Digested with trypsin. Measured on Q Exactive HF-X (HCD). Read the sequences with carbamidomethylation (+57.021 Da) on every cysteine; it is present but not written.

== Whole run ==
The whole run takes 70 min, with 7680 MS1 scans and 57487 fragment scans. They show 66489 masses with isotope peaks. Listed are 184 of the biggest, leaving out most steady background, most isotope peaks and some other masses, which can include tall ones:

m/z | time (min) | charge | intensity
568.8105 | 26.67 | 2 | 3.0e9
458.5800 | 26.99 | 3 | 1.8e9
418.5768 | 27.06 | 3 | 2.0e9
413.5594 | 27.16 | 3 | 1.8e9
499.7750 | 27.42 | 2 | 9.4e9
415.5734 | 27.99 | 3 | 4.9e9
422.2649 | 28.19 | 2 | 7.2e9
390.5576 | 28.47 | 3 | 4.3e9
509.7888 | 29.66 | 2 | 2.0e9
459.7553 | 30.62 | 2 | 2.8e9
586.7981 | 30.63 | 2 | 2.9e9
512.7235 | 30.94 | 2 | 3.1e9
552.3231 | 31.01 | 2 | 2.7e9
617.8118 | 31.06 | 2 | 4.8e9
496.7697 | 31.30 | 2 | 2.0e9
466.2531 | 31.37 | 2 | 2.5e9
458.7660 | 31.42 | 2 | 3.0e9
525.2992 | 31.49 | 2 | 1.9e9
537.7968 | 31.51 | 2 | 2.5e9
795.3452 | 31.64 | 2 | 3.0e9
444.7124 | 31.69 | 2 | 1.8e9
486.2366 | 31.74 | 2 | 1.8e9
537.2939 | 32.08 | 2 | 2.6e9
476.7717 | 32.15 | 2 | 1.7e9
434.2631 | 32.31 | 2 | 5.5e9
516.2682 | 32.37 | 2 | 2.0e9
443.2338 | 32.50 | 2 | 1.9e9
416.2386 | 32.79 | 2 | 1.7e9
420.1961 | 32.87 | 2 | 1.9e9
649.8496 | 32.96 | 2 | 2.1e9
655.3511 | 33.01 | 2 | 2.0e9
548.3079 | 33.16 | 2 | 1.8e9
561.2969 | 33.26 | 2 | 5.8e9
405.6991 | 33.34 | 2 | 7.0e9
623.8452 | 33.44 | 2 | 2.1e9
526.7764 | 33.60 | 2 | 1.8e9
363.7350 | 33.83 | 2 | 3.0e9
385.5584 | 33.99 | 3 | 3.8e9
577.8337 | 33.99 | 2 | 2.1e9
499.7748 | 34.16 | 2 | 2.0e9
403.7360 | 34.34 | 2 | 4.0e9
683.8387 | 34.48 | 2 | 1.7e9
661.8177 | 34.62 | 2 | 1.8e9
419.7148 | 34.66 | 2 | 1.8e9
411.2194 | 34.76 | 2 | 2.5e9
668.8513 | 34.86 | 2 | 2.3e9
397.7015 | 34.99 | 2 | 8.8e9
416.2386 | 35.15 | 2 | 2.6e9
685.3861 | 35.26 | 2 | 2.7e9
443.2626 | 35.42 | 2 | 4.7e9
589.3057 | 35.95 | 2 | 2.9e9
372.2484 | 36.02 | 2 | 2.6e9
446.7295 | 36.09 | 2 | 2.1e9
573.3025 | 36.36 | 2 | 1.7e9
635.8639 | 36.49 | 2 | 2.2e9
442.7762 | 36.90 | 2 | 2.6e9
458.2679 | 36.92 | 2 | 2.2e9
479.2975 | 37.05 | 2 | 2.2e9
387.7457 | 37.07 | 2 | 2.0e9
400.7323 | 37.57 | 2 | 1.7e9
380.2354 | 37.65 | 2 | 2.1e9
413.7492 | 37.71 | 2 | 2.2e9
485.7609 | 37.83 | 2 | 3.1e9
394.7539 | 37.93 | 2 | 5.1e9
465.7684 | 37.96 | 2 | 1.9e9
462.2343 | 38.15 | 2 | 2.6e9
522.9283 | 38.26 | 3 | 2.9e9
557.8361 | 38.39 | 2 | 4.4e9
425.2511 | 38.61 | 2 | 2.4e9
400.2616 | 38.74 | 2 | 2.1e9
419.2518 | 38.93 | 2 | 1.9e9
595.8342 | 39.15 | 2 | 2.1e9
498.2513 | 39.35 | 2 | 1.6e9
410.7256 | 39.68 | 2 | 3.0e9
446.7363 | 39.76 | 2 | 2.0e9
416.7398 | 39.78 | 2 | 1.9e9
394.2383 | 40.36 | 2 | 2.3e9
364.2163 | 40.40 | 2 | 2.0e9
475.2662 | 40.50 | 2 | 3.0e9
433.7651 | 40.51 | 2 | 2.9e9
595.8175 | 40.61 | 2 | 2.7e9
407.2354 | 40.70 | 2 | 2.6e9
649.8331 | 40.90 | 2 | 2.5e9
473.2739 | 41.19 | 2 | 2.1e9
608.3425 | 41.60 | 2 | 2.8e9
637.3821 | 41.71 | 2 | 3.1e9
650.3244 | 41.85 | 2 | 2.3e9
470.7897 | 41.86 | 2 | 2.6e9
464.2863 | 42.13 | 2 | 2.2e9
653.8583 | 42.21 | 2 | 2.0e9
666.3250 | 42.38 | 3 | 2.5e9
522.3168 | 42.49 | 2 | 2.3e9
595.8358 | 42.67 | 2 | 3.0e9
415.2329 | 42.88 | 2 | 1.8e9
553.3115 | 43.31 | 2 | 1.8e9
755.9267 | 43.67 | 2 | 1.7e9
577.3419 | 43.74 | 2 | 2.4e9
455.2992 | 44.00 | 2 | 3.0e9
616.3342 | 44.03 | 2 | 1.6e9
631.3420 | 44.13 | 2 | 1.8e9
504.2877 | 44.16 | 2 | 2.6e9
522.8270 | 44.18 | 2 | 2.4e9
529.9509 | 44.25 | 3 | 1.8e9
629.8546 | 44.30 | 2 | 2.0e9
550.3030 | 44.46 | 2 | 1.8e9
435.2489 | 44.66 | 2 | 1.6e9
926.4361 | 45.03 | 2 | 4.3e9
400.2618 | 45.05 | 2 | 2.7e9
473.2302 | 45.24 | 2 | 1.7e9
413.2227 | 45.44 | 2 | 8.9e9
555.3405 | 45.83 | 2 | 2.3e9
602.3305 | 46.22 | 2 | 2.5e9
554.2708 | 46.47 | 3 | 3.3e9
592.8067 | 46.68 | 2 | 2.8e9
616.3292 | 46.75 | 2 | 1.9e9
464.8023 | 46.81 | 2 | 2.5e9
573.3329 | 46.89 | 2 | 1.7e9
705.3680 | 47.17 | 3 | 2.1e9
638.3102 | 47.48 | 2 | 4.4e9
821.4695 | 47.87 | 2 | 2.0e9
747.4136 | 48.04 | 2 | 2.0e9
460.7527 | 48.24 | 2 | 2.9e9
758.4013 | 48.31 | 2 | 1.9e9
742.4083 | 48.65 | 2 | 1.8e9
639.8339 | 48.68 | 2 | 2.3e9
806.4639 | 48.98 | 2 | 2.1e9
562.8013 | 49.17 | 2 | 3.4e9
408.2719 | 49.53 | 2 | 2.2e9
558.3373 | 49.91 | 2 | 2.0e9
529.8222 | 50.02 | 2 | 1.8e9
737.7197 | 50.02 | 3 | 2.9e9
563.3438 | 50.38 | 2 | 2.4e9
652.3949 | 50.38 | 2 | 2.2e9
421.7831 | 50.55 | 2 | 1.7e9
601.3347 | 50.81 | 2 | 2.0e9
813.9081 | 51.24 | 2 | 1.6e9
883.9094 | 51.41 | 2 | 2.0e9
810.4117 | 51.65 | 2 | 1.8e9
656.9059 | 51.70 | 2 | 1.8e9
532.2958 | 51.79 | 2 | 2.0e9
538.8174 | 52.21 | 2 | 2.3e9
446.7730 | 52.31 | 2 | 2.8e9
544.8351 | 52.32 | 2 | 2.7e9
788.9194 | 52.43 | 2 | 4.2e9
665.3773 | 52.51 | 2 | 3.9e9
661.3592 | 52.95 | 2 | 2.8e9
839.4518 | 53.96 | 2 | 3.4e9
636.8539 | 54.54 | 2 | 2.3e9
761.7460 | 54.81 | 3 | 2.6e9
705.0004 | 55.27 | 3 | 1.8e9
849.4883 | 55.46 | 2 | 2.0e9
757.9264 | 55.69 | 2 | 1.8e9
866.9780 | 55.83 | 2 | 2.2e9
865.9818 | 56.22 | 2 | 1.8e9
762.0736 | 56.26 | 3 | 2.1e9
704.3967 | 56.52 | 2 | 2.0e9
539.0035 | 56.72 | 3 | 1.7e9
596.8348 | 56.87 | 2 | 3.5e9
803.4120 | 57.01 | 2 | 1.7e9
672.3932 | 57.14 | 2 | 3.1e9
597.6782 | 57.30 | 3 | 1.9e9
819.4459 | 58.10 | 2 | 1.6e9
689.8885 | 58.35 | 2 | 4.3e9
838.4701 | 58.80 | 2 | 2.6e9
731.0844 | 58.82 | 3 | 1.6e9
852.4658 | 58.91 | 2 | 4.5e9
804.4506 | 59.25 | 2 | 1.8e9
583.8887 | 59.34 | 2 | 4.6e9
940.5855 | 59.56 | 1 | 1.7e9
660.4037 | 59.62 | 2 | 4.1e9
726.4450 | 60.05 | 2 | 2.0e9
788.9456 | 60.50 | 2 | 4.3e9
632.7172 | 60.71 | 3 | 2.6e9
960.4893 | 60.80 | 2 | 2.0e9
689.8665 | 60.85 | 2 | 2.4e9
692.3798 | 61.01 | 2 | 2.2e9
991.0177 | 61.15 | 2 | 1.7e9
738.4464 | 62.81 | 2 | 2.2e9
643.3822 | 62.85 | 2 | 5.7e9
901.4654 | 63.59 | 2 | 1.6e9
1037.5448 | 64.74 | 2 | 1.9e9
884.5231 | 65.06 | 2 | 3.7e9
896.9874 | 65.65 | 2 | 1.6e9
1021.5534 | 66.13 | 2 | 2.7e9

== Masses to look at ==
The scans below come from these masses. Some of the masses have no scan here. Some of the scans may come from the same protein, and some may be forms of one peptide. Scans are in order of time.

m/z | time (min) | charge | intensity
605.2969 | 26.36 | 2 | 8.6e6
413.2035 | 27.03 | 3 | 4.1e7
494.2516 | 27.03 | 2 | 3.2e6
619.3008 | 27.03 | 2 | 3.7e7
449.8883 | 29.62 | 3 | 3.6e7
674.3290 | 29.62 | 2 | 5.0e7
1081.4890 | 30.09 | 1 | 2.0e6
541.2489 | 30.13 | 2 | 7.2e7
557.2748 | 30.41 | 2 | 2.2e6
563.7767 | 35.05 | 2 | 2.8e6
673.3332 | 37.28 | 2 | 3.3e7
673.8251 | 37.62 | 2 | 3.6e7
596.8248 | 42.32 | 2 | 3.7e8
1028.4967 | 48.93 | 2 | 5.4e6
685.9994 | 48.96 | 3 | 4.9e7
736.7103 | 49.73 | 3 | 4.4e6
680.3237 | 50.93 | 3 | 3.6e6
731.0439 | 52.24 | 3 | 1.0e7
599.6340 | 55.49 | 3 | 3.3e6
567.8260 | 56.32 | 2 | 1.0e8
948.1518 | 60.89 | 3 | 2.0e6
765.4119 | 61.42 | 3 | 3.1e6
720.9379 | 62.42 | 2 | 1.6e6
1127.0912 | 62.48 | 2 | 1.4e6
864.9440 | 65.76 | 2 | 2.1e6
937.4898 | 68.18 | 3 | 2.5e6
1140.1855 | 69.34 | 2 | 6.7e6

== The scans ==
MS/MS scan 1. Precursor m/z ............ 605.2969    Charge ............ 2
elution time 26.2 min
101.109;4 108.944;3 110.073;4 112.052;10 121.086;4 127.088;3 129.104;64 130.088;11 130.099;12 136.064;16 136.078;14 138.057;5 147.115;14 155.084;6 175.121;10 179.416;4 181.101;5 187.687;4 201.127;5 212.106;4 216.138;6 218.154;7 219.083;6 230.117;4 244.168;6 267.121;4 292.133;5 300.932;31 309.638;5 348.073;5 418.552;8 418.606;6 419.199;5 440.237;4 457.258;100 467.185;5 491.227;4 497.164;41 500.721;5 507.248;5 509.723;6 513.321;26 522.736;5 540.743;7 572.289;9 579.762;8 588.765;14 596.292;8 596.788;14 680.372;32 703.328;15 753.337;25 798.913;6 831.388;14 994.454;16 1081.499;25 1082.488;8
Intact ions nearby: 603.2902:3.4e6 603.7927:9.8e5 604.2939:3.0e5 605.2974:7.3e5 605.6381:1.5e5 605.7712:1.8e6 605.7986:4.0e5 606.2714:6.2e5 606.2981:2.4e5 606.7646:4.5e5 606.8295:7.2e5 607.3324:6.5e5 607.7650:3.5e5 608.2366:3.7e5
Peak labels:
ion	m/z
y1+ +R	175.121
y4+ +PAN	457.258
y5+ +D	572.289
y6+ +M	703.328
y7+ +Q	831.388
y8+ +Y	994.454
b2+ +KS	216.138
b6+	753.337
b9-NH3++	509.723
a1+	101.109
prec-H2O++	596.292
prec-NH3++	596.788
Imm-Y	136.078
Potential peptides: {"KSYQMDPANR": "99%"}
Protein: Delta-aminolevulinic acid dehydratase (hemB, A0A291KIZ4)

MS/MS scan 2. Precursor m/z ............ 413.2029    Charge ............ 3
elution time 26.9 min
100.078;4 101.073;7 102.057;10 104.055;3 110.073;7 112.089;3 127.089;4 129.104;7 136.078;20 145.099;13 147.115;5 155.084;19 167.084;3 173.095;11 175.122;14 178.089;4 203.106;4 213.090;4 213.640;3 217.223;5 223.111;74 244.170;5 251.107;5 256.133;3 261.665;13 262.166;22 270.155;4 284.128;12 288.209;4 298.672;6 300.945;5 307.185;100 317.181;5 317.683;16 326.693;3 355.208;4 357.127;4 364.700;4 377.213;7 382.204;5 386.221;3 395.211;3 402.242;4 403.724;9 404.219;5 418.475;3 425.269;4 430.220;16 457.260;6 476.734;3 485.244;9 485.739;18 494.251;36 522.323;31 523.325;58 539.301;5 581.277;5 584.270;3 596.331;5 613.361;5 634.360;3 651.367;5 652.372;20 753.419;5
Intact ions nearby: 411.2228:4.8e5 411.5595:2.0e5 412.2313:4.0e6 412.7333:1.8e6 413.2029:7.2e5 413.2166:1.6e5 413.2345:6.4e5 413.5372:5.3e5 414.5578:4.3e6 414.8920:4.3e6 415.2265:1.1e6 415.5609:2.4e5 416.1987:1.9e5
Peak labels:
ion	m/z
y1+ +R	175.122
y5+	613.361
y5++	307.185
y6++ +D	364.700
y7++ +M	430.220
y8++ +Q	494.251
b2+ +SY	251.107
y5-NH3+	596.331
y5-NH3++	298.672
y8-H2O++	485.244
y8-NH3++	485.739
a2+	223.111
int(DP)	213.090
int(DPA)	284.128
Imm-Q	101.073
Imm-M	104.055
Imm-R-NH3	112.089
Imm-Y	136.078
Potential peptides: {"SYQMDPANRR": "99%"}
Protein: Delta-aminolevulinic acid dehydratase (hemB, A0A291KIZ4)

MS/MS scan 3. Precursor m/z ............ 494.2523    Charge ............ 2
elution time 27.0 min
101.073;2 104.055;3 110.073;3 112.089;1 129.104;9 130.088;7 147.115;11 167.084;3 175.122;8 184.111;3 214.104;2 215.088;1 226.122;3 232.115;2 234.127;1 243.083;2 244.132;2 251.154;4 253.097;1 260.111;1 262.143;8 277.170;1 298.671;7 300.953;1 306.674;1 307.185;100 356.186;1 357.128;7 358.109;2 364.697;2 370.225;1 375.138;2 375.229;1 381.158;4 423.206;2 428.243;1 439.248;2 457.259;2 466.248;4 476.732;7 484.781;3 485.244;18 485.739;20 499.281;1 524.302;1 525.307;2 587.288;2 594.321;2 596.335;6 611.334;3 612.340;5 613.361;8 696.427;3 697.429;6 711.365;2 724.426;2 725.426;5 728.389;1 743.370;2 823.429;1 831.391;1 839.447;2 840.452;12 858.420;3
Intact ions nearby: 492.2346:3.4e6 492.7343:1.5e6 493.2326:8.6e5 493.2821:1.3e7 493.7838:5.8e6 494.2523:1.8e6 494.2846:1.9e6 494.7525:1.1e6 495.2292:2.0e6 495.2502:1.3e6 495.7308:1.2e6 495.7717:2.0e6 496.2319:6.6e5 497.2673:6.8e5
Peak labels:
ion	m/z
y1+ +R	175.122
y5+	613.361
y5++	307.185
y6+ +D	728.389
y6++	364.697
b2+ +QM	260.111
b3+ +D	375.138
y3-NH3+	428.243
y4-NH3+	499.281
y5-NH3+	596.335
y5-NH3++	298.671
y6-NH3+	711.365
y6-NH3++	356.186
b2-NH3+	243.083
b3-H2O+	357.128
b3-NH3+	358.109
a1+	101.073
a2+	232.115
prec-H2O++	485.244
prec-NH3++	485.739
int(PANR)	439.248
Imm-M	104.055
Imm-R-NH3	112.089
Potential peptides: {"QMDPANRR": "35%", "something unlisted": "65%"}
Protein: Delta-aminolevulinic acid dehydratase (hemB, A0A291KIZ4), if the peptide is right

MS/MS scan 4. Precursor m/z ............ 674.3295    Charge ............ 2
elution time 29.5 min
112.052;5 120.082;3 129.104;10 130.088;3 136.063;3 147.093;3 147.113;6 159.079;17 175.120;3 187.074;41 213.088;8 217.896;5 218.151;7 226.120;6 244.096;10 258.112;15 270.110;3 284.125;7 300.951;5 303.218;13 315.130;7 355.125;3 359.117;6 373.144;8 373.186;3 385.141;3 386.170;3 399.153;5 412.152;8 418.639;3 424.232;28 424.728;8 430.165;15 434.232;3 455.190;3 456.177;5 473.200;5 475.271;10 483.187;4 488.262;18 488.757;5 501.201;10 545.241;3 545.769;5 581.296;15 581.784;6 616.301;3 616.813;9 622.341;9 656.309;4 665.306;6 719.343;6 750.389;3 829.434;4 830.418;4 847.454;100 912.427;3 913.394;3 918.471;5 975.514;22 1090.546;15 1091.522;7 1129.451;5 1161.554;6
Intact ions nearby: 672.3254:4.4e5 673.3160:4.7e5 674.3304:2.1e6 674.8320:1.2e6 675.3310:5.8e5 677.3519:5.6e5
Peak labels:
ion	m/z
y1+ +K	147.113
y2+ +R	303.218
y4+ +GD	475.271
y5+ +F	622.341
y7+ +PQ	847.454
y7++	424.232
y9+ +GA	975.514
y9++	488.262
y10+ +D	1090.546
y10++	545.769
y11++ +A	581.296
y12++ +A	616.813
b2+ +DA	187.074
b3+ +A	258.112
b4+ +D	373.144
b5+ +G	430.165
b6+ +A	501.201
y1-H2O+	129.104
y1-NH3+	130.088
y7-H2O+	829.434
y7-NH3+	830.418
b4-H2O+	355.125
b5-H2O+	412.152
b6-H2O+	483.187
a2+	159.079
int(PQ)	226.120
int(ADG)	244.096
int(PQFGD)	545.241
Imm-F	120.082
Potential peptides: {"DAADGAPQFGDRK": "99%"}
Protein: Delta-aminolevulinic acid dehydratase (hemB, A0A291KIZ4)

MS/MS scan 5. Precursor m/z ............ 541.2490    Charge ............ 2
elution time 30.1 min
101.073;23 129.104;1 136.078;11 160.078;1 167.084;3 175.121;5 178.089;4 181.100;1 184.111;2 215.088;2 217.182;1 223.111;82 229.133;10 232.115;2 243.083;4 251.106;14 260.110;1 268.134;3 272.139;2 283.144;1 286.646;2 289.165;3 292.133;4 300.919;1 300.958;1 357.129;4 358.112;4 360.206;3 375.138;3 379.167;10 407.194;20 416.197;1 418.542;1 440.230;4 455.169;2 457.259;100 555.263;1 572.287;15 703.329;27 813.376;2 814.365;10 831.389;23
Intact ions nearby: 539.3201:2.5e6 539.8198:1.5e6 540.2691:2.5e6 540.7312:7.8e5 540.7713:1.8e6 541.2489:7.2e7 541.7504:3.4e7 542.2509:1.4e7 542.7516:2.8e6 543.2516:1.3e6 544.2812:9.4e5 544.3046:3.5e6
Compared with scan 1, this peptide measures about 128.10 Da lighter. Recurring here: scan 1's y1+, y4+, y5+, y6+ and y7+.
Peak labels:
ion	m/z
y1+ +R	175.121
y2+ +N	289.165
y3+ +A	360.206
y4+ +P	457.259
y4++	229.133
y5+ +D	572.287
y5++	286.646
y6+ +M	703.329
y7+ +Q	831.389
y7++	416.197
b2+ +SY	251.106
b3+ +Q	379.167
y2-NH3+	272.139
y4-NH3+	440.230
y5-NH3+	555.263
y7-H2O+	813.376
y7-NH3+	814.365
y7-H2O++	407.194
a2+	223.111
int(QM-CO)	232.115
int(QM)	260.110
int(PAN)	283.144
int(YQ)	292.133
int(QMD)	375.138
Imm-Q	101.073
Imm-Y	136.078
Potential peptides: {"SYQMDPANR": "99%"}
Protein: Delta-aminolevulinic acid dehydratase (hemB, A0A291KIZ4)

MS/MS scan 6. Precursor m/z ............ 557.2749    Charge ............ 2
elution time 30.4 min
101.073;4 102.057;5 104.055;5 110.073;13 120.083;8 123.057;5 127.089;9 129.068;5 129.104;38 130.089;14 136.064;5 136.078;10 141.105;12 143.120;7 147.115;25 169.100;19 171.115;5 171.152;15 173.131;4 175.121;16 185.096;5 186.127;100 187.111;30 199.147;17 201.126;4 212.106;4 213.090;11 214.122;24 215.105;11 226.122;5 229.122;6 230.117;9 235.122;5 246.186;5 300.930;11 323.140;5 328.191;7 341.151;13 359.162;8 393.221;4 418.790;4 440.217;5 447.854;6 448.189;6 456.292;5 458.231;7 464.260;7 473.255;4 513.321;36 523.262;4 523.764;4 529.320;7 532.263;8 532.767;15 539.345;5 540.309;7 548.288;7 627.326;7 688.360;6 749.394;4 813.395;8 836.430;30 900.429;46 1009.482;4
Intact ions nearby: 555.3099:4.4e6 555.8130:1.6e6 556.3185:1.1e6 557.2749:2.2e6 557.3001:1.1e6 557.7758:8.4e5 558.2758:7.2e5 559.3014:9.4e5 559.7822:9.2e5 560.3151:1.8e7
Peak labels:
ion	m/z
y1+ +K	147.115
y2+ +V	246.186
y3+ +M[Oxidation]	393.221
y4+ +A	464.260
y5+ +Y	627.326
y7+ +GE	813.395
y8+ +S	900.429
b2+ +NV	214.122
y1-H2O+	129.104
y1-NH3+	130.089
y7-CH4SO+	749.394
y8-CH4SO+	836.430
b4-NH3+	341.151
a2+	186.127
Imm-E	102.057
Imm-M	104.055
Imm-Y	136.078
Potential peptides: {"NVSGEYAM[Oxidation]VK": "99%"}
Protein: Delta-aminolevulinic acid dehydratase (hemB, A0A291KIZ4)

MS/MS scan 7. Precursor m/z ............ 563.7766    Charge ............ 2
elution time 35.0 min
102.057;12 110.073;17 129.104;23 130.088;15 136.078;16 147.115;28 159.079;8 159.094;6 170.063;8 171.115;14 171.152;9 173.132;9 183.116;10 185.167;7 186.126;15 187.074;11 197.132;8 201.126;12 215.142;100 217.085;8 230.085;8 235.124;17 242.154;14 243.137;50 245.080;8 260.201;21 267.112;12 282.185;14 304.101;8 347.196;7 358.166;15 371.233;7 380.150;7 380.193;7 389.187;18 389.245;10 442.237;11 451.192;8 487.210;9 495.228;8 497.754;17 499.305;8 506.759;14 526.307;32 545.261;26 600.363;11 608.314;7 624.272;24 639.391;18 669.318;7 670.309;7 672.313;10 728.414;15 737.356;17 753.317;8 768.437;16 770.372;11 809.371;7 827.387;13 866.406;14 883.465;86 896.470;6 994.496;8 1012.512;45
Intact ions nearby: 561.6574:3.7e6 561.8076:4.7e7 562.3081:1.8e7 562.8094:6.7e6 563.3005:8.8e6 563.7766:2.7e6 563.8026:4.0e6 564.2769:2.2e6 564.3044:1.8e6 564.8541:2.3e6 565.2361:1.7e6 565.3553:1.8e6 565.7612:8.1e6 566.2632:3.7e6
Peak labels:
ion	m/z
y6+	669.318
y7+ +T	770.372
y8+ +G	827.387
b2+ +DA	187.074
y8-H2O+	809.371
a2+	159.079
Imm-H	110.073
Potential peptides: {"DAIGTGAFHTH": "65%", "something unlisted": "35%"}
Protein: Delta-aminolevulinic acid dehydratase (hemB, A0A291KIZ4), if the peptide is right

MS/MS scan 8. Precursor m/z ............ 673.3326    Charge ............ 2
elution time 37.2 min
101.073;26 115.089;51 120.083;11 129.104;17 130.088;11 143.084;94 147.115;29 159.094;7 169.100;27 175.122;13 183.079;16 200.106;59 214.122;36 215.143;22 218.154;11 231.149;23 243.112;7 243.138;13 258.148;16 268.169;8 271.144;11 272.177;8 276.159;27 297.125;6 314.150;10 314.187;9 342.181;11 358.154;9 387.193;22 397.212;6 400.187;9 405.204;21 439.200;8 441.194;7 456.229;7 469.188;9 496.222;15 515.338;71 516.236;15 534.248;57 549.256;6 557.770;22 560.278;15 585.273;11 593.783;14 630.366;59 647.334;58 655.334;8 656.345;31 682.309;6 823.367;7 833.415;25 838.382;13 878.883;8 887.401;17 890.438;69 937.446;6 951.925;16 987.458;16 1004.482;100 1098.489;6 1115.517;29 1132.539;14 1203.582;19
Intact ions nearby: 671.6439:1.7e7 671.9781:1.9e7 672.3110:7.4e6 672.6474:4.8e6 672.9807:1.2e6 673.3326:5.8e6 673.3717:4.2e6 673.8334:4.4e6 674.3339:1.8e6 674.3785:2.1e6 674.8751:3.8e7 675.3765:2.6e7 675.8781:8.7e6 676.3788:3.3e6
Peak labels:
ion	m/z
y1+ +K	147.115
y2+ +E	276.159
y3+ +E	405.204
y4+ +E	534.248
y5+ +I	647.334
y6+ +W	833.415
y7+ +G	890.438
y8+ +N	1004.482
y9+ +Q	1132.539
y10+ +A	1203.582
b2+ +AA	143.084
b3+ +A	214.122
b4+ +Q	342.181
b5+ +N	456.229
y1-H2O+	129.104
y1-NH3+	130.088
y2-H2O+	258.148
y3-H2O+	387.193
y4-H2O+	516.236
y8-NH3+	987.458
y9-NH3+	1115.517
y9-H2O++	557.770
y10-NH3++	593.783
b5-NH3+	439.200
b6-NH3+	496.222
b7-NH3+	682.309
a2+	115.089
a4+	314.187
int(AQ)	200.106
int(IE-CO)	215.143
int(QN)	243.112
int(IE)	243.138
int(AAQ)	271.144
int(AQN)	314.150
int(NGW)	358.154
Imm-Q	101.073
Imm-W	159.094
Potential peptides: {"AAAQNGWIEEEK": "99%"}
Protein: Delta-aminolevulinic acid dehydratase (hemB, A0A291KIZ4)

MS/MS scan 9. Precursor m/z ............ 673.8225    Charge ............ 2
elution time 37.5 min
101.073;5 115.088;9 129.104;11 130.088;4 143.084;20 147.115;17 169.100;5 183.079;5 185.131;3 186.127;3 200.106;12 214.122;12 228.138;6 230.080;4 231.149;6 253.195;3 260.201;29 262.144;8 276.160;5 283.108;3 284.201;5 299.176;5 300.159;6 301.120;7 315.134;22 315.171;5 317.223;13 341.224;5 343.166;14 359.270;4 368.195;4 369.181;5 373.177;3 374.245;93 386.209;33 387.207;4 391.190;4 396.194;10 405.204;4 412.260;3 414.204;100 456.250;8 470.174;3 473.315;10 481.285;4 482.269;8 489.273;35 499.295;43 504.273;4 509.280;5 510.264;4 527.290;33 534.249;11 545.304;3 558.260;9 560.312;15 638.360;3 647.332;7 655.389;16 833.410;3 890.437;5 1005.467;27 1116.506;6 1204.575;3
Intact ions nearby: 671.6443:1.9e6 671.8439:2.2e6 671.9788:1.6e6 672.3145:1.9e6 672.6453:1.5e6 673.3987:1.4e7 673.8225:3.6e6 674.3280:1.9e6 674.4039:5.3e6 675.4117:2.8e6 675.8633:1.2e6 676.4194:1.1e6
Against scan 8, this peptide measures about 0.98 Da heavier. The peaks in common include that scan's b3+, y1+, y2+, y3+, y4+, y5+, y6+ and y7+. Moved by the same mass: scan 8's y8+ to 1005.467, y10+ to 1204.575.
Peak labels:
ion	m/z
y1+ +K	147.115
y2+ +E	276.160
y3+ +E	405.204
y4+ +E	534.249
y5+ +I	647.332
y6+ +W	833.410
y7+ +G	890.437
y8+ +N[Deamidated]	1005.467
y10+ +AQ	1204.575
b2+ +AA	143.084
b3+ +A	214.122
y1-H2O+	129.104
y1-NH3+	130.088
y9-NH3+	1116.506
y9-H2O++	558.260
a2+	115.088
a3+	186.127
Imm-Q	101.073
Potential peptides: {"AAAQN[Deamidated]GWIEEEK": "99%"}
Protein: Delta-aminolevulinic acid dehydratase (hemB, A0A291KIZ4)

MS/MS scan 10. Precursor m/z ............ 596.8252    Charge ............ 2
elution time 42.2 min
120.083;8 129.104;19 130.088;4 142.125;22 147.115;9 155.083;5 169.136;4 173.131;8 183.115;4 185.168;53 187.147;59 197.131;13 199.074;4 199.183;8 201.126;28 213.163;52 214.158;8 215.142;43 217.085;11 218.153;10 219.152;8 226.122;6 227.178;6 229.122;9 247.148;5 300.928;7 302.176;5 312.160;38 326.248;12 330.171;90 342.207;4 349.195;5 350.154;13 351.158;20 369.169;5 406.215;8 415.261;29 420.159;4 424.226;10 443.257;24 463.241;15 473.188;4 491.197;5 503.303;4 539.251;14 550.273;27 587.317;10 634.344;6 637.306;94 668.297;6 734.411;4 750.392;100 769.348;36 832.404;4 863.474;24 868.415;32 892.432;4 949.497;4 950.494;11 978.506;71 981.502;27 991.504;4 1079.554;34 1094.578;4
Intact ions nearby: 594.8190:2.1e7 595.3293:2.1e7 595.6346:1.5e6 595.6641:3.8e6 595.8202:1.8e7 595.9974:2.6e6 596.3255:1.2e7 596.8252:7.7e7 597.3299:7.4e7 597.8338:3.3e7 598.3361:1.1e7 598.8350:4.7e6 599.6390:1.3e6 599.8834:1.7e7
Peak labels:
ion	m/z
y1+ +K	147.115
y2+ +A	218.153
y3+ +M	349.195
y4+ +G	406.215
y5+ +G	463.241
y6+ +S	550.273
y7+ +S	637.306
y8+ +I	750.392
y9+ +I	863.474
y10+ +D	978.506
y11+ +T	1079.554
b2+ +IT	215.142
b3+ +D	330.171
b4+ +I	443.257
y1-H2O+	129.104
y1-NH3+	130.088
y2-NH3+	201.126
b2-H2O+	197.131
b3-H2O+	312.160
a2+	187.147
a3+	302.176
a4+	415.261
int(TD-H2O)	199.074
int(II-CO)	199.183
int(TD)	217.085
int(II)	227.178
int(DI)	229.122
int(DII)	342.207
Potential peptides: {"ITDIISSGGMAK": "99%"}
Protein: Uncharacterized protein (CNY62_05930, A0A1D2KFJ4)

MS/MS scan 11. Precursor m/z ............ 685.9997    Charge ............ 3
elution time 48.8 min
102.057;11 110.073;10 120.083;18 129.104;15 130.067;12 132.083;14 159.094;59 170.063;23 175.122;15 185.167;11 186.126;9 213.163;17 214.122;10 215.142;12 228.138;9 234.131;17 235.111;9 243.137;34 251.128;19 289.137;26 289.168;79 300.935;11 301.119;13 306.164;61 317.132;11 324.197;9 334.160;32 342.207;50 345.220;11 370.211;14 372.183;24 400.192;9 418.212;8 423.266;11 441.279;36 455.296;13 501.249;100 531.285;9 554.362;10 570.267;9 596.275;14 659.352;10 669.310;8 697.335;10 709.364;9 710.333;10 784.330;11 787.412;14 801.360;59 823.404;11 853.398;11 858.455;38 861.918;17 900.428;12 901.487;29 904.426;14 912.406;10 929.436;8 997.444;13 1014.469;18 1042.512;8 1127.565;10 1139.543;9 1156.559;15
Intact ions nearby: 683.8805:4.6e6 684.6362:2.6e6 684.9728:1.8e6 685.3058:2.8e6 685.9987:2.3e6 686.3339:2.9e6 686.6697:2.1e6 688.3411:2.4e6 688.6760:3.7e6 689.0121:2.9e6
Peak labels:
ion	m/z
y1+ +R	175.122
y2+ +N	289.168
y4+ +PD	501.249
y4++	251.128
y7+ +NGE	801.360
y8+ +V	900.428
y9+ +N	1014.469
y10+ +I	1127.565
y12++ +HE	697.335
y15++ +LSE	861.918
b2+ +WF	334.160
b7+	929.436
b8+ +I	1042.512
b9+ +N	1156.559
y6-H2O+	669.310
y7-NH3+	784.330
y9-NH3+	997.444
y15-NH3++	853.398
b9-NH3++	570.267
a2+	306.164
int(NV-CO)	186.126
int(NV)	214.122
int(EI-CO)	215.142
int(IN)	228.138
int(EI)	243.137
int(NGE)	301.119
Imm-E	102.057
Imm-H	110.073
Imm-F	120.083
Imm-W	159.094
Potential peptides: {"WFLSEHEINVNGEPDNR": "99%"}
Protein: Uncharacterized protein (CNY62_05930, A0A1D2KFJ4)

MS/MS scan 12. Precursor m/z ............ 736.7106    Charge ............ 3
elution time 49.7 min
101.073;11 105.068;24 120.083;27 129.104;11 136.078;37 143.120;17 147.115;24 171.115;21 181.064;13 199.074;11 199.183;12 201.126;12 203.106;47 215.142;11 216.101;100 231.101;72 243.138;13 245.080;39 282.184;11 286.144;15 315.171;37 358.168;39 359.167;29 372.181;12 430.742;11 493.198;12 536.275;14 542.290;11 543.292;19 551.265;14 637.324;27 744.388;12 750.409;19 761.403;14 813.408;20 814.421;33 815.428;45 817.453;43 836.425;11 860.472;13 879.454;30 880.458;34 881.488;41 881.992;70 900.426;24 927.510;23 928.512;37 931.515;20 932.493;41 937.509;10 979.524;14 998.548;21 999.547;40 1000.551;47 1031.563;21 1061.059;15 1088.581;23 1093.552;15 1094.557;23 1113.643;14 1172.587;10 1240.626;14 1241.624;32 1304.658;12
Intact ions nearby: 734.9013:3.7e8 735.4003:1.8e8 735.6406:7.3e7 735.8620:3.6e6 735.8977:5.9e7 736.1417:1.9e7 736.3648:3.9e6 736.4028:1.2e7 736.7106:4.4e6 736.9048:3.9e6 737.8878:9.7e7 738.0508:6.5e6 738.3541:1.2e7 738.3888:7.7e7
Peak labels:
ion	m/z
y1+ +K	147.115
y8+	900.426
b5+	551.265
b7+ +PI	761.403
b8+ +V	860.472
b8++	430.742
b9+ +A	931.515
y1-H2O+	129.104
y8-CH4SO+	836.425
b7-NH3+	744.388
Imm-Y	136.078
Potential peptides: {"NAHDLPIVAYNVSGEYAM[Oxidation]VK at M+1": "85%", "something unlisted": "15%"}
Protein: Delta-aminolevulinic acid dehydratase (hemB, A0A291KIZ4)

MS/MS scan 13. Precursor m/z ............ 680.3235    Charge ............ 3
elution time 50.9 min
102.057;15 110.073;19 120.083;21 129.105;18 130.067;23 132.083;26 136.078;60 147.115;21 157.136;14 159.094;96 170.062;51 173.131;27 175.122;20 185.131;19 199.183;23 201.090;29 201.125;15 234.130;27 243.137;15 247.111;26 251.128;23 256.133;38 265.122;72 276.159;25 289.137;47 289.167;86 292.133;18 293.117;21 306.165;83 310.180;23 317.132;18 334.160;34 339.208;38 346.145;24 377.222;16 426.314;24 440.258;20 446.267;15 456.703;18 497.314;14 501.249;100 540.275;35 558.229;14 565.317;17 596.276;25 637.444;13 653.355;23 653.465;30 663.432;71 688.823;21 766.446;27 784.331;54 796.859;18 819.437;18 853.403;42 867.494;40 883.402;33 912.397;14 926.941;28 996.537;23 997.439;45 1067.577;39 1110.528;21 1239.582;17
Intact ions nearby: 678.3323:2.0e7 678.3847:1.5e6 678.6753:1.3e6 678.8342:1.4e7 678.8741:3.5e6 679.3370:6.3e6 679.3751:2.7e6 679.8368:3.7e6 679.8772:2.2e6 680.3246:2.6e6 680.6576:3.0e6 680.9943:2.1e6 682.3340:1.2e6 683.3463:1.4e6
Peak labels: -
Potential peptides: unidentified

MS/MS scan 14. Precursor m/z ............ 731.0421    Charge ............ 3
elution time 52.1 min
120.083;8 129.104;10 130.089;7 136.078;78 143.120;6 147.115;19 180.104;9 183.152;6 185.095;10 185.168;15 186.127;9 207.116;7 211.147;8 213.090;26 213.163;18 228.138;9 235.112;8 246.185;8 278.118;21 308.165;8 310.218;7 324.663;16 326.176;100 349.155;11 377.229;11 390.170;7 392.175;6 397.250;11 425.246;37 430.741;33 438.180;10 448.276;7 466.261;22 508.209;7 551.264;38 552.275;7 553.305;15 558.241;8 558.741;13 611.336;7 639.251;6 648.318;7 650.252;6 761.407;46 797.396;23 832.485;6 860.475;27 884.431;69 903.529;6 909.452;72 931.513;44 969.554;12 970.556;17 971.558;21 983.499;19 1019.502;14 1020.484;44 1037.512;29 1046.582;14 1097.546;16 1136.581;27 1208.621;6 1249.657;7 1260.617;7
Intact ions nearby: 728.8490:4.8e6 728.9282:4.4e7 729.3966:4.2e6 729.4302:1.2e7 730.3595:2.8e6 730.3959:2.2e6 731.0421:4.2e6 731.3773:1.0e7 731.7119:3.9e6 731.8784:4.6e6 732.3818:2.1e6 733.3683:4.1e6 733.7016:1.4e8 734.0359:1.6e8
Peak labels:
ion	m/z
y1+ +K	147.115
y2+ +V	246.185
y3+ +M	377.229
y5+ +YA	611.336
y7+ +GE	797.396
y8+ +S	884.431
y9+ +V	983.499
y10+ +N	1097.546
y11+ +Y	1260.617
b4+	438.180
b5+ +L	551.264
b6+ +P	648.318
b6++	324.663
b7+ +I	761.407
b8+ +V	860.475
b8++	430.741
b9+ +A	931.513
b9++	466.261
b11+ +YN	1208.621
y1-H2O+	129.104
y1-NH3+	130.089
a8+	832.485
int(LP-CO)	183.152
int(IV-CO)	185.168
int(AY-CO)	207.116
int(LP)	211.147
int(IV)	213.163
int(AY)	235.112
int(YN)	278.118
int(PIV)	310.218
int(DLP)	326.176
int(AYN)	349.155
Imm-Y	136.078
Potential peptides: {"NAHDLPIVAYNVSGEYAMVK": "99%"}
Protein: Delta-aminolevulinic acid dehydratase (hemB, A0A291KIZ4)

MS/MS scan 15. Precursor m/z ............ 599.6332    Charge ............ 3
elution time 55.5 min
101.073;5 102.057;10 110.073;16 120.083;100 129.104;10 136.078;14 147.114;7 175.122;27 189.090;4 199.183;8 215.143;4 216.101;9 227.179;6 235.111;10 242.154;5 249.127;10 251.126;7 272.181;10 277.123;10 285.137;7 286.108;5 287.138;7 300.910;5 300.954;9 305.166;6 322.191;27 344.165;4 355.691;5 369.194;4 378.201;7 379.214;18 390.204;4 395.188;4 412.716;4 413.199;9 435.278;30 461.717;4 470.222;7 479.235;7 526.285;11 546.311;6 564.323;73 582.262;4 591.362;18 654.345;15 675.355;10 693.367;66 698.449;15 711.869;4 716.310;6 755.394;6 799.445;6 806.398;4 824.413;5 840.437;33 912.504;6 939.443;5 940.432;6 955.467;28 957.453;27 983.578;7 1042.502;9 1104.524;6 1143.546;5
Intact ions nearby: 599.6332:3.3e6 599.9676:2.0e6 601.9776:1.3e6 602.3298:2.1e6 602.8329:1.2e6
Peak labels:
ion	m/z
y1+ +R	175.122
y2+ +F	322.191
y3+ +L	435.278
y4+ +E	564.323
y5+ +E	693.367
y6+ +F	840.437
y7+ +D	955.467
y8+ +S	1042.502
y9+ +T	1143.546
b2+ +LQ	242.154
b3+ +H	379.214
b4+ +F	526.285
b5+ +Q	654.345
b6+ +T	755.394
b6++	378.201
b8+ +SD	957.453
b8++	479.235
b9+ +F	1104.524
y2-NH3+	305.166
y4-H2O+	546.311
y5-H2O+	675.355
b6-H2O++	369.194
b7-H2O+	824.413
b7-H2O++	412.716
b8-H2O+	939.443
b8-NH3+	940.432
b8-H2O++	470.222
int(TS)	189.090
int(FE-CO)	249.127
int(FE)	277.123
int(HF)	285.137
int(QHF)	413.199
Imm-Q	101.073
Imm-E	102.057
Imm-H	110.073
Imm-F	120.083
Potential peptides: {"LQHFQTSDFEELFR": "99%"}
Protein: Pyruvate, phosphate dikinase (ppdK, A0A2X0QBX0)

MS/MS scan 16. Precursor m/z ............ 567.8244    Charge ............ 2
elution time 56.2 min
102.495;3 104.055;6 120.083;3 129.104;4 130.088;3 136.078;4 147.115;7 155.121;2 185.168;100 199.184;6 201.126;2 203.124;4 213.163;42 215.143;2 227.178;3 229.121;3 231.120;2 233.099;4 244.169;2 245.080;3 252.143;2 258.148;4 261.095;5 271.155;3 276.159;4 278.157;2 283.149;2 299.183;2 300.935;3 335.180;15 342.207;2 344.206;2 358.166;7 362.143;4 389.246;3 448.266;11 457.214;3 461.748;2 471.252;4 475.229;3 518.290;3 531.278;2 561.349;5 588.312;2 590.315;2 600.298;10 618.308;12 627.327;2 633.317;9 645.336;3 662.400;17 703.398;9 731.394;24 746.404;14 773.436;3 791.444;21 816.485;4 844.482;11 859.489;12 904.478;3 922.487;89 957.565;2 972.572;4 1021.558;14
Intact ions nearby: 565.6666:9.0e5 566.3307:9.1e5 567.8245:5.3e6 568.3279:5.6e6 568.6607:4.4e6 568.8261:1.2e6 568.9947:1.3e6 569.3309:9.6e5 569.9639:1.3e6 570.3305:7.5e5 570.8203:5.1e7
Peak labels:
ion	m/z
y1+ +K	147.115
y2+ +M	278.157
y3+ +G	335.180
y4+ +L	448.266
y5+ +L	561.349
y6+ +T	662.400
y7+ +E	791.444
y8+ +M	922.487
y8++	461.748
y9+ +V	1021.558
b2+ +IV	213.163
b3+ +M	344.206
y1-H2O+	129.104
y1-NH3+	130.088
y7-H2O+	773.436
y8-H2O+	904.478
a2+	185.168
int(LL-CO)	199.184
int(VM-CO)	203.124
int(TL)	215.143
int(LL)	227.178
int(VM)	231.120
int(ME-CO)	233.099
int(ME)	261.095
int(MET)	362.143
int(METL)	475.229
Imm-M	104.055
Potential peptides: {"IVMETLLGMK": "99%"}
Protein: Delta-aminolevulinic acid dehydratase (hemB, A0A291KIZ4)

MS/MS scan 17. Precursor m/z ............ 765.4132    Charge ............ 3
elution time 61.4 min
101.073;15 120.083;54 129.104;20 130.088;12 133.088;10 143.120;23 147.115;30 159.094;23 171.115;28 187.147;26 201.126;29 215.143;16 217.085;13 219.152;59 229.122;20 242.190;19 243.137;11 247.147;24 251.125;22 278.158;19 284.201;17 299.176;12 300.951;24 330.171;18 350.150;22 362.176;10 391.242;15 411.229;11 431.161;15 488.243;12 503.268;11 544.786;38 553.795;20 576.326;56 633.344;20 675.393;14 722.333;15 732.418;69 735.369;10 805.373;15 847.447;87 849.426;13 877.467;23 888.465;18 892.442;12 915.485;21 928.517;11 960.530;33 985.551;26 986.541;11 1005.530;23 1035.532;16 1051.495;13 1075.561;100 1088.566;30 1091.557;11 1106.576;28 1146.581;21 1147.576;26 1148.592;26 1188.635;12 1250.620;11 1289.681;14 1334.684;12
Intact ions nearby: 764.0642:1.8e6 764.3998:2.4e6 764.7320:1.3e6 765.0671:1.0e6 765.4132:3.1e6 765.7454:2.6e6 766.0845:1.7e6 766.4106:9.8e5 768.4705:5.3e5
Peak labels:
ion	m/z
y1+ +K	147.115
y2+ +M	278.158
y3+ +L	391.242
y5+ +GQ	576.326
y6+ +V	675.393
y7+ +G	732.418
y8+ +D	847.447
y9+ +I	960.530
y10+ +D	1075.561
b2+ +GL	171.115
b3+ +L	284.201
b6+ +PHD	633.344
b8+ +PF	877.467
b9+ +Q	1005.530
b9++	503.268
b10+ +T	1106.576
b10++	553.795
b12+ +ID	1334.684
b17++	888.465
y1-H2O+	129.104
y1-NH3+	130.088
b10-H2O+	1088.566
b10-H2O++	544.786
a2+	143.120
int(TI-CO)	187.147
int(ID-CO)	201.126
int(TI)	215.143
int(ID)	229.122
int(GQL)	299.176
int(TID)	330.171
int(PHD)	350.150
int(PHDPFQ)	722.333
Imm-Q	101.073
Imm-F	120.083
Potential peptides: {"GLLPHDPFQTIDIDGVGQLMK": "99%"}
Protein: Pyruvate, phosphate dikinase (ppdK, A0A2X0QBX0)

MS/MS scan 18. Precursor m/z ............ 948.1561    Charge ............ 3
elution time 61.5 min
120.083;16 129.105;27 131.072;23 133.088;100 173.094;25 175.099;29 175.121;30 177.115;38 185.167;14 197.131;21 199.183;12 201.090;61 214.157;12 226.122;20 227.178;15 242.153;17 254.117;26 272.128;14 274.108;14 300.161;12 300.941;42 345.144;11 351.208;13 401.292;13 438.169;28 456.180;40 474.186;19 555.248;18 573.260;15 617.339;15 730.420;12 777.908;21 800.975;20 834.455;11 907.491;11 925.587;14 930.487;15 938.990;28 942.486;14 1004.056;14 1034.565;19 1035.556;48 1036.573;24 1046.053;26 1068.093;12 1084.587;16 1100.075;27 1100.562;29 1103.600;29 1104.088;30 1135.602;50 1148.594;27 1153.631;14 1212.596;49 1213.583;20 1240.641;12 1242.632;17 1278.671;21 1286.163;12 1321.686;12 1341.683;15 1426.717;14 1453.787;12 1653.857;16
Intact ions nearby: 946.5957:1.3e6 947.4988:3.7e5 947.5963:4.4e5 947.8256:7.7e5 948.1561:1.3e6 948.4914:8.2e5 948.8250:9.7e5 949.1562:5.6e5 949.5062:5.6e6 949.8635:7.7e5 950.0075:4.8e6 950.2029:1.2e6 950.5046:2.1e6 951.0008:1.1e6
Peak labels:
ion	m/z
y1+ +R	175.121
y3+ +II	401.292
y10+	1212.596
y12+ +IK	1453.787
y18++	1035.556
y19++ +E	1100.075
y20++ +A	1135.602
y22++ +DV	1242.632
y23++ +S	1286.163
y24++ +A	1321.686
b2+ +EA	201.090
b3+ +A	272.128
b5+ +SD	474.186
b6+ +V	573.260
y10-CH4SO+	1148.594
y20-CH4SO++	1103.600
b3-H2O+	254.117
b5-H2O+	456.180
b6-H2O+	555.248
a2+	173.094
prec-NH3+++	942.486
int(ASD)	274.108
int(VAE)	300.161
int(AASD)	345.144
Imm-F	120.083
Potential peptides: {"EAASDVAEGADFLIIKPAM[Oxidation]AYM[Oxidation]DIIR": "90%"}
Protein: Delta-aminolevulinic acid dehydratase (hemB, A0A291KIZ4)

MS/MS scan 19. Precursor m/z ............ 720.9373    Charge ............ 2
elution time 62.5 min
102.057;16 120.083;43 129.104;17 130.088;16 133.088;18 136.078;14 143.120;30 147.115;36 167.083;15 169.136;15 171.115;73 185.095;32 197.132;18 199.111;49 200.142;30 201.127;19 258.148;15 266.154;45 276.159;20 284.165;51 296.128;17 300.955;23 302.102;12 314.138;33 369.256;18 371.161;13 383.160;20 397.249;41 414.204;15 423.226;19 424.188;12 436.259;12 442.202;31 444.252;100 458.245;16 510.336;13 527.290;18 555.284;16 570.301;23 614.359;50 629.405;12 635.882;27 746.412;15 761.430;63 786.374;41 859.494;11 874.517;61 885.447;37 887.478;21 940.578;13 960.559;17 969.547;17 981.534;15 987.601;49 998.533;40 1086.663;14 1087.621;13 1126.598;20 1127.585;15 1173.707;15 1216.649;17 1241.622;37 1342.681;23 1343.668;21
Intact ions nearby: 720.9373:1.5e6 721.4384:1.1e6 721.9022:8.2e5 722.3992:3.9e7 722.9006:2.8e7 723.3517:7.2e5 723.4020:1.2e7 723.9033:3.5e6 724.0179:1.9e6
Peak labels:
ion	m/z
y1+ +K	147.115
y2+ +E	276.159
y4+ +PA	444.252
y6+ +GL	614.359
y7+ +F	761.430
y8+ +L	874.517
y9+ +I	987.601
y10+ +V	1086.663
y11+ +S	1173.707
y12++ +P	635.882
b2+ +GI	171.115
y1-H2O+	129.104
y1-NH3+	130.088
y2-H2O+	258.148
b5-H2O+	436.259
a2+	143.120
int(PSV-H2O)	266.154
int(PSV)	284.165
int(IPSV)	397.249
int(PSVIL)	510.336
Imm-E	102.057
Imm-F	120.083
Potential peptides: {"GIPSVILFGLPAEK": "99%"}
Protein: Delta-aminolevulinic acid dehydratase (hemB, A0A291KIZ4)

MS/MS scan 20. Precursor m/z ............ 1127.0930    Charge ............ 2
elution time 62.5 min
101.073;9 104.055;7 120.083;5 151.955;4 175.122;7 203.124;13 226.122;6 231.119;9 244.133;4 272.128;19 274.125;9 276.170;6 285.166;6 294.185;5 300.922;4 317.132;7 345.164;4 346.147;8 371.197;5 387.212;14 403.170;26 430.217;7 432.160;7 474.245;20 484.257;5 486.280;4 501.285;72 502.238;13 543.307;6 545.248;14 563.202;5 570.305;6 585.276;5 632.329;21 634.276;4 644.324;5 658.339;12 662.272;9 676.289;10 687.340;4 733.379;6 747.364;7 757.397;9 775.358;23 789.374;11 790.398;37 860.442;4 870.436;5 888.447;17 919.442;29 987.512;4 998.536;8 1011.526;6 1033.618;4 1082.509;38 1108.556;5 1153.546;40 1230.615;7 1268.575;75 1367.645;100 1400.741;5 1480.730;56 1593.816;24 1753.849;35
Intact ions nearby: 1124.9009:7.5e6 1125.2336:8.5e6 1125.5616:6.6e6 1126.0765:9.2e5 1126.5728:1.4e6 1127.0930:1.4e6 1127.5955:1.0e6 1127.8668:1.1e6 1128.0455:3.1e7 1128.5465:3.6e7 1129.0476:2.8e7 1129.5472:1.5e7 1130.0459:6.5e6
Peak labels:
ion	m/z
y2+ +FK	294.185
y5+ +YTE	687.340
y8+ +PTI	998.536
y10+ +TM	1230.615
y12+ +AV	1400.741
y13++ +L	757.397
Imm-Q	101.073
Imm-M	104.055
Imm-F	120.083
Potential peptides: {"TPQPISDLAVTMPTIYTEFK at M+1": "40%", "TPQ[Deamidated]PISDLAVTMPTIYTEFK": "10%", "something unlisted": "50%"}
Protein: Pyruvate, phosphate dikinase (ppdK, A0A2X0QBX0), if the peptide is right

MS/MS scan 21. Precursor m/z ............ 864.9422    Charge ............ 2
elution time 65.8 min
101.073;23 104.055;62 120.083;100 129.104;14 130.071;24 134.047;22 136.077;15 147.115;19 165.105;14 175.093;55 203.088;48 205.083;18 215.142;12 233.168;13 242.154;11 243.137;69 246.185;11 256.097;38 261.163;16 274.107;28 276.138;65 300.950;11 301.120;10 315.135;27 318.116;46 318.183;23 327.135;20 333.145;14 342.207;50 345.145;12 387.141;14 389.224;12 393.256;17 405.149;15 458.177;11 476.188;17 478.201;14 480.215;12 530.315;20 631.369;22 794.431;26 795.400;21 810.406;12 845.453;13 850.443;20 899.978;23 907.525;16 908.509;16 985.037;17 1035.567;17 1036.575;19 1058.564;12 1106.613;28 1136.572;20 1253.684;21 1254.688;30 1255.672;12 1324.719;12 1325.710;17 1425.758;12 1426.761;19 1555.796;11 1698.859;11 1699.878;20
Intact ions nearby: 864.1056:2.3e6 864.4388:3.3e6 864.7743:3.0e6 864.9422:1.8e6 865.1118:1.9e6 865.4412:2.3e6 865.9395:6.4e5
Peak labels:
ion	m/z
y1+ +D	134.047
y2+ +A	205.083
y3+ +Q	333.145
y4+ +F	480.215
b2+ +IE	243.137
b3+ +V	342.207
b8+	845.453
b10+ +YQ	1136.572
y3-H2O+	315.135
a2+	215.142
int(IGF)	318.183
int(QIF)	389.224
int(GEYQ)	478.201
Imm-Q	101.073
Imm-F	120.083
Imm-Y	136.077
Potential peptides: {"IEVIGFGEYQIFQAD": "99%"}
Protein: Uncharacterized protein (CNY62_05930, A0A1D2KFJ4)

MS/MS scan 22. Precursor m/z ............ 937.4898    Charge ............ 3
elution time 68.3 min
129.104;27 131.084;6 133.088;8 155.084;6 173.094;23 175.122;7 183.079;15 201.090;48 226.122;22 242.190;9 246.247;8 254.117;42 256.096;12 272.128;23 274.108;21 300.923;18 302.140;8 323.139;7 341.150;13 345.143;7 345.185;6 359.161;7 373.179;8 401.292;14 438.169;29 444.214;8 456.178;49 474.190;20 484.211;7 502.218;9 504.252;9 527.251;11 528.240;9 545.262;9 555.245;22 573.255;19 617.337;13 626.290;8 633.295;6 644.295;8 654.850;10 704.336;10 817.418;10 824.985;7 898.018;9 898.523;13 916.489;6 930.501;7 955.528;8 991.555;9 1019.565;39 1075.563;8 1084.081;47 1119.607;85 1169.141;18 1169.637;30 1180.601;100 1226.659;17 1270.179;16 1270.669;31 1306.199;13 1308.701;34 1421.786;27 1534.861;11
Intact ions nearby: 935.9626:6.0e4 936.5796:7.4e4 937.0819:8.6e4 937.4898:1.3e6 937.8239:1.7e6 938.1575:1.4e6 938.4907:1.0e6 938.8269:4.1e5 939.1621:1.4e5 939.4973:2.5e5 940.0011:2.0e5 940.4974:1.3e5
Relative to scan 18, this peptide measures about 32.00 Da lighter. Shared peaks include that scan's b2+, b3+, b5+, b6+, y1+ and y3+. Moved by the same mass, divided by the ion's charge: that scan's y10+ to 1180.601, y12+ to 1421.786, y18++ to 1019.565, y19++ to 1084.081, y20++ to 1119.607.
Peak labels:
ion	m/z
y1+ +R	175.122
y3+ +II	401.292
y10+	1180.601
y11+ +K	1308.701
y11++	654.850
y12+ +I	1421.786
y13+ +I	1534.861
y15++ +FL	898.018
y16++ +D	955.528
y18++ +GA	1019.565
y19++ +E	1084.081
y20++ +A	1119.607
y21++ +V	1169.141
y22++ +D	1226.659
y23++ +S	1270.179
b2+ +EA	201.090
b3+ +A	272.128
b4+ +S	359.161
b5+ +D	474.190
b6+ +V	573.255
b7+ +A	644.295
y19-NH3++	1075.563
b2-H2O+	183.079
b3-H2O+	254.117
b4-H2O+	341.150
b5-H2O+	456.178
b6-H2O+	555.245
b7-H2O+	626.290
a2+	173.094
a6+	545.262
int(IK)	242.190
int(ASD-H2O)	256.096
int(ASD)	274.108
int(SDV)	302.140
int(AASD)	345.143
int(ASDV)	373.179
y15++ 13C	898.523
y21++ 13C	1169.637
Potential peptides: {"EAASDVAEGADFLIIKPAMAYMDIIR": "99%"}
Protein: Delta-aminolevulinic acid dehydratase (hemB, A0A291KIZ4)

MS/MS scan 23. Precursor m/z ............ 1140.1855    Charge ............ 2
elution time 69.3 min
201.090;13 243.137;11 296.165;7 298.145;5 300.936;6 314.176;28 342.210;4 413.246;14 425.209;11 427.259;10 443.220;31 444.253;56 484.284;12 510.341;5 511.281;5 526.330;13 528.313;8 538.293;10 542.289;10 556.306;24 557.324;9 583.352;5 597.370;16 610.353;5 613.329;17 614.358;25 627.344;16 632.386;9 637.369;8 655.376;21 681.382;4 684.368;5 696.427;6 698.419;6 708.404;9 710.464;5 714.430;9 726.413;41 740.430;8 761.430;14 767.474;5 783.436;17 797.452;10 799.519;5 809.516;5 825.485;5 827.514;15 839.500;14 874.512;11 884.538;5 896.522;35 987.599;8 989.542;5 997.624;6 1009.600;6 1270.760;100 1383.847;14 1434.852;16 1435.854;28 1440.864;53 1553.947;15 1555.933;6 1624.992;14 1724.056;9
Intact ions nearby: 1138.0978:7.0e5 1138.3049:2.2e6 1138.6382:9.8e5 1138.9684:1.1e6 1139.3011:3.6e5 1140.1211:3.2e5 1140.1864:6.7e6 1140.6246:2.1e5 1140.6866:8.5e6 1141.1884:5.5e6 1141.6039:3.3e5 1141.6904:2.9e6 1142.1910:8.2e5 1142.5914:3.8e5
Against scan 19, this peptide measures about 838.50 Da heavier. Shared peaks include scan 19's y4+, y6+, y7+, y8+ and y9+. Shifted by that mass: that scan's b2+ to 1009.600 (b10+ here).
Peak labels:
ion	m/z
y4+	444.253
y6+ +GL	614.358
y7+ +F	761.430
y8+ +L	874.512
y9+ +I	987.599
y12+ +PSV	1270.760
y13+ +I	1383.847
y14+ +G	1440.864
y15+ +L	1553.947
y16+ +A	1624.992
y17+ +V	1724.056
b2+ +EL	243.137
b3+ +A	314.176
b4+ +E	443.220
b5+ +I	556.306
b6+ +V	655.376
b7+ +A	726.413
b8+ +L	839.500
b9+ +G	896.522
b10+ +I	1009.600
b3-H2O+	296.165
b4-H2O+	425.209
b5-H2O+	538.293
b6-H2O+	637.369
b7-H2O+	708.404
a5+	528.313
a7+	698.419
int(AE)	201.090
int(PAE)	298.145
int(EIV)	342.210
int(AEIV)	413.246
int(LAEI)	427.259
Potential peptides: {"ELAEIVALGIPSVILFGLPAEK": "99%"}
Protein: Delta-aminolevulinic acid dehydratase (hemB, A0A291KIZ4)

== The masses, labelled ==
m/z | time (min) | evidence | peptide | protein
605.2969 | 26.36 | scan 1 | KSYQMDPANR | hemB
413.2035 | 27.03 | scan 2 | SYQMDPANRR | hemB
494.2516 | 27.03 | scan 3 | QMDPANRR (only a guess) | hemB, if the peptide is right
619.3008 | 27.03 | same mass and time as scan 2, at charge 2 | SYQMDPANRR | hemB
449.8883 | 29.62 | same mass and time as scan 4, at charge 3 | DAADGAPQFGDRK | hemB
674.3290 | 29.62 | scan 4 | DAADGAPQFGDRK | hemB
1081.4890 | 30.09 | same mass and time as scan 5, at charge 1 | SYQMDPANR | hemB
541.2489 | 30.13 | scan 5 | SYQMDPANR | hemB
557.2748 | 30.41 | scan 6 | NVSGEYAM[Oxidation]VK | hemB
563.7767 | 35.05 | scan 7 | DAIGTGAFHTH (uncertain) | hemB, if the peptide is right
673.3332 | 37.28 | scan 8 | AAAQNGWIEEEK | hemB
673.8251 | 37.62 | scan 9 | AAAQN[Deamidated]GWIEEEK | hemB
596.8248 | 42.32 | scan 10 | ITDIISSGGMAK | Uncharacterized protein (A0A1D2KFJ4)
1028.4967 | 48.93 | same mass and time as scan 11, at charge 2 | WFLSEHEINVNGEPDNR | Uncharacterized protein (A0A1D2KFJ4)
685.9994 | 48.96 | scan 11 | WFLSEHEINVNGEPDNR | Uncharacterized protein (A0A1D2KFJ4)
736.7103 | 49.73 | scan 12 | NAHDLPIVAYNVSGEYAM[Oxidation]VK at M+1 | hemB
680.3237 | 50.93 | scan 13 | unassigned | -
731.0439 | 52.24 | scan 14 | NAHDLPIVAYNVSGEYAMVK | hemB
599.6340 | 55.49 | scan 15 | LQHFQTSDFEELFR | ppdK
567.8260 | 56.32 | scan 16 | IVMETLLGMK | hemB
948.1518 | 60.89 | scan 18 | EAASDVAEGADFLIIKPAM[Oxidation]AYM[Oxidation]DIIR | hemB
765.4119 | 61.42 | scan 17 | GLLPHDPFQTIDIDGVGQLMK | ppdK
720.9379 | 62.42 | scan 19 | GIPSVILFGLPAEK | hemB
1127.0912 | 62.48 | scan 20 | TPQPISDLAVTMPTIYTEFK at M+1 (only a guess) | ppdK, if the peptide is right
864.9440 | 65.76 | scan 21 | IEVIGFGEYQIFQAD | Uncharacterized protein (A0A1D2KFJ4)
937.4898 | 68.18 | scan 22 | EAASDVAEGADFLIIKPAMAYMDIIR | hemB
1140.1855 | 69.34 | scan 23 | ELAEIVALGIPSVILFGLPAEK | hemB

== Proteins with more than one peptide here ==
- Scans 1, 2, 4, 5, 6, 8, 9, 12, 14, 16, 18, 19, 22 and 23: 11 peptides of Delta-aminolevulinic acid dehydratase (hemB, A0A291KIZ4). These scans cover residues 69-90, 211-233, 238-263 and 267-308 of its 330 residues. Scans 3 and 7 may belong here too.
- Scans 10, 11 and 21: 3 peptides of Uncharacterized protein (CNY62_05930, A0A1D2KFJ4). These scans cover residues 19-47 and 58-72 of its 72 residues.
- Scans 15 and 17: 2 peptides of Pyruvate, phosphate dikinase (ppdK, A0A2X0QBX0). These scans cover residues 593-606 and 791-811 of its 877 residues. Scan 20 may belong here too.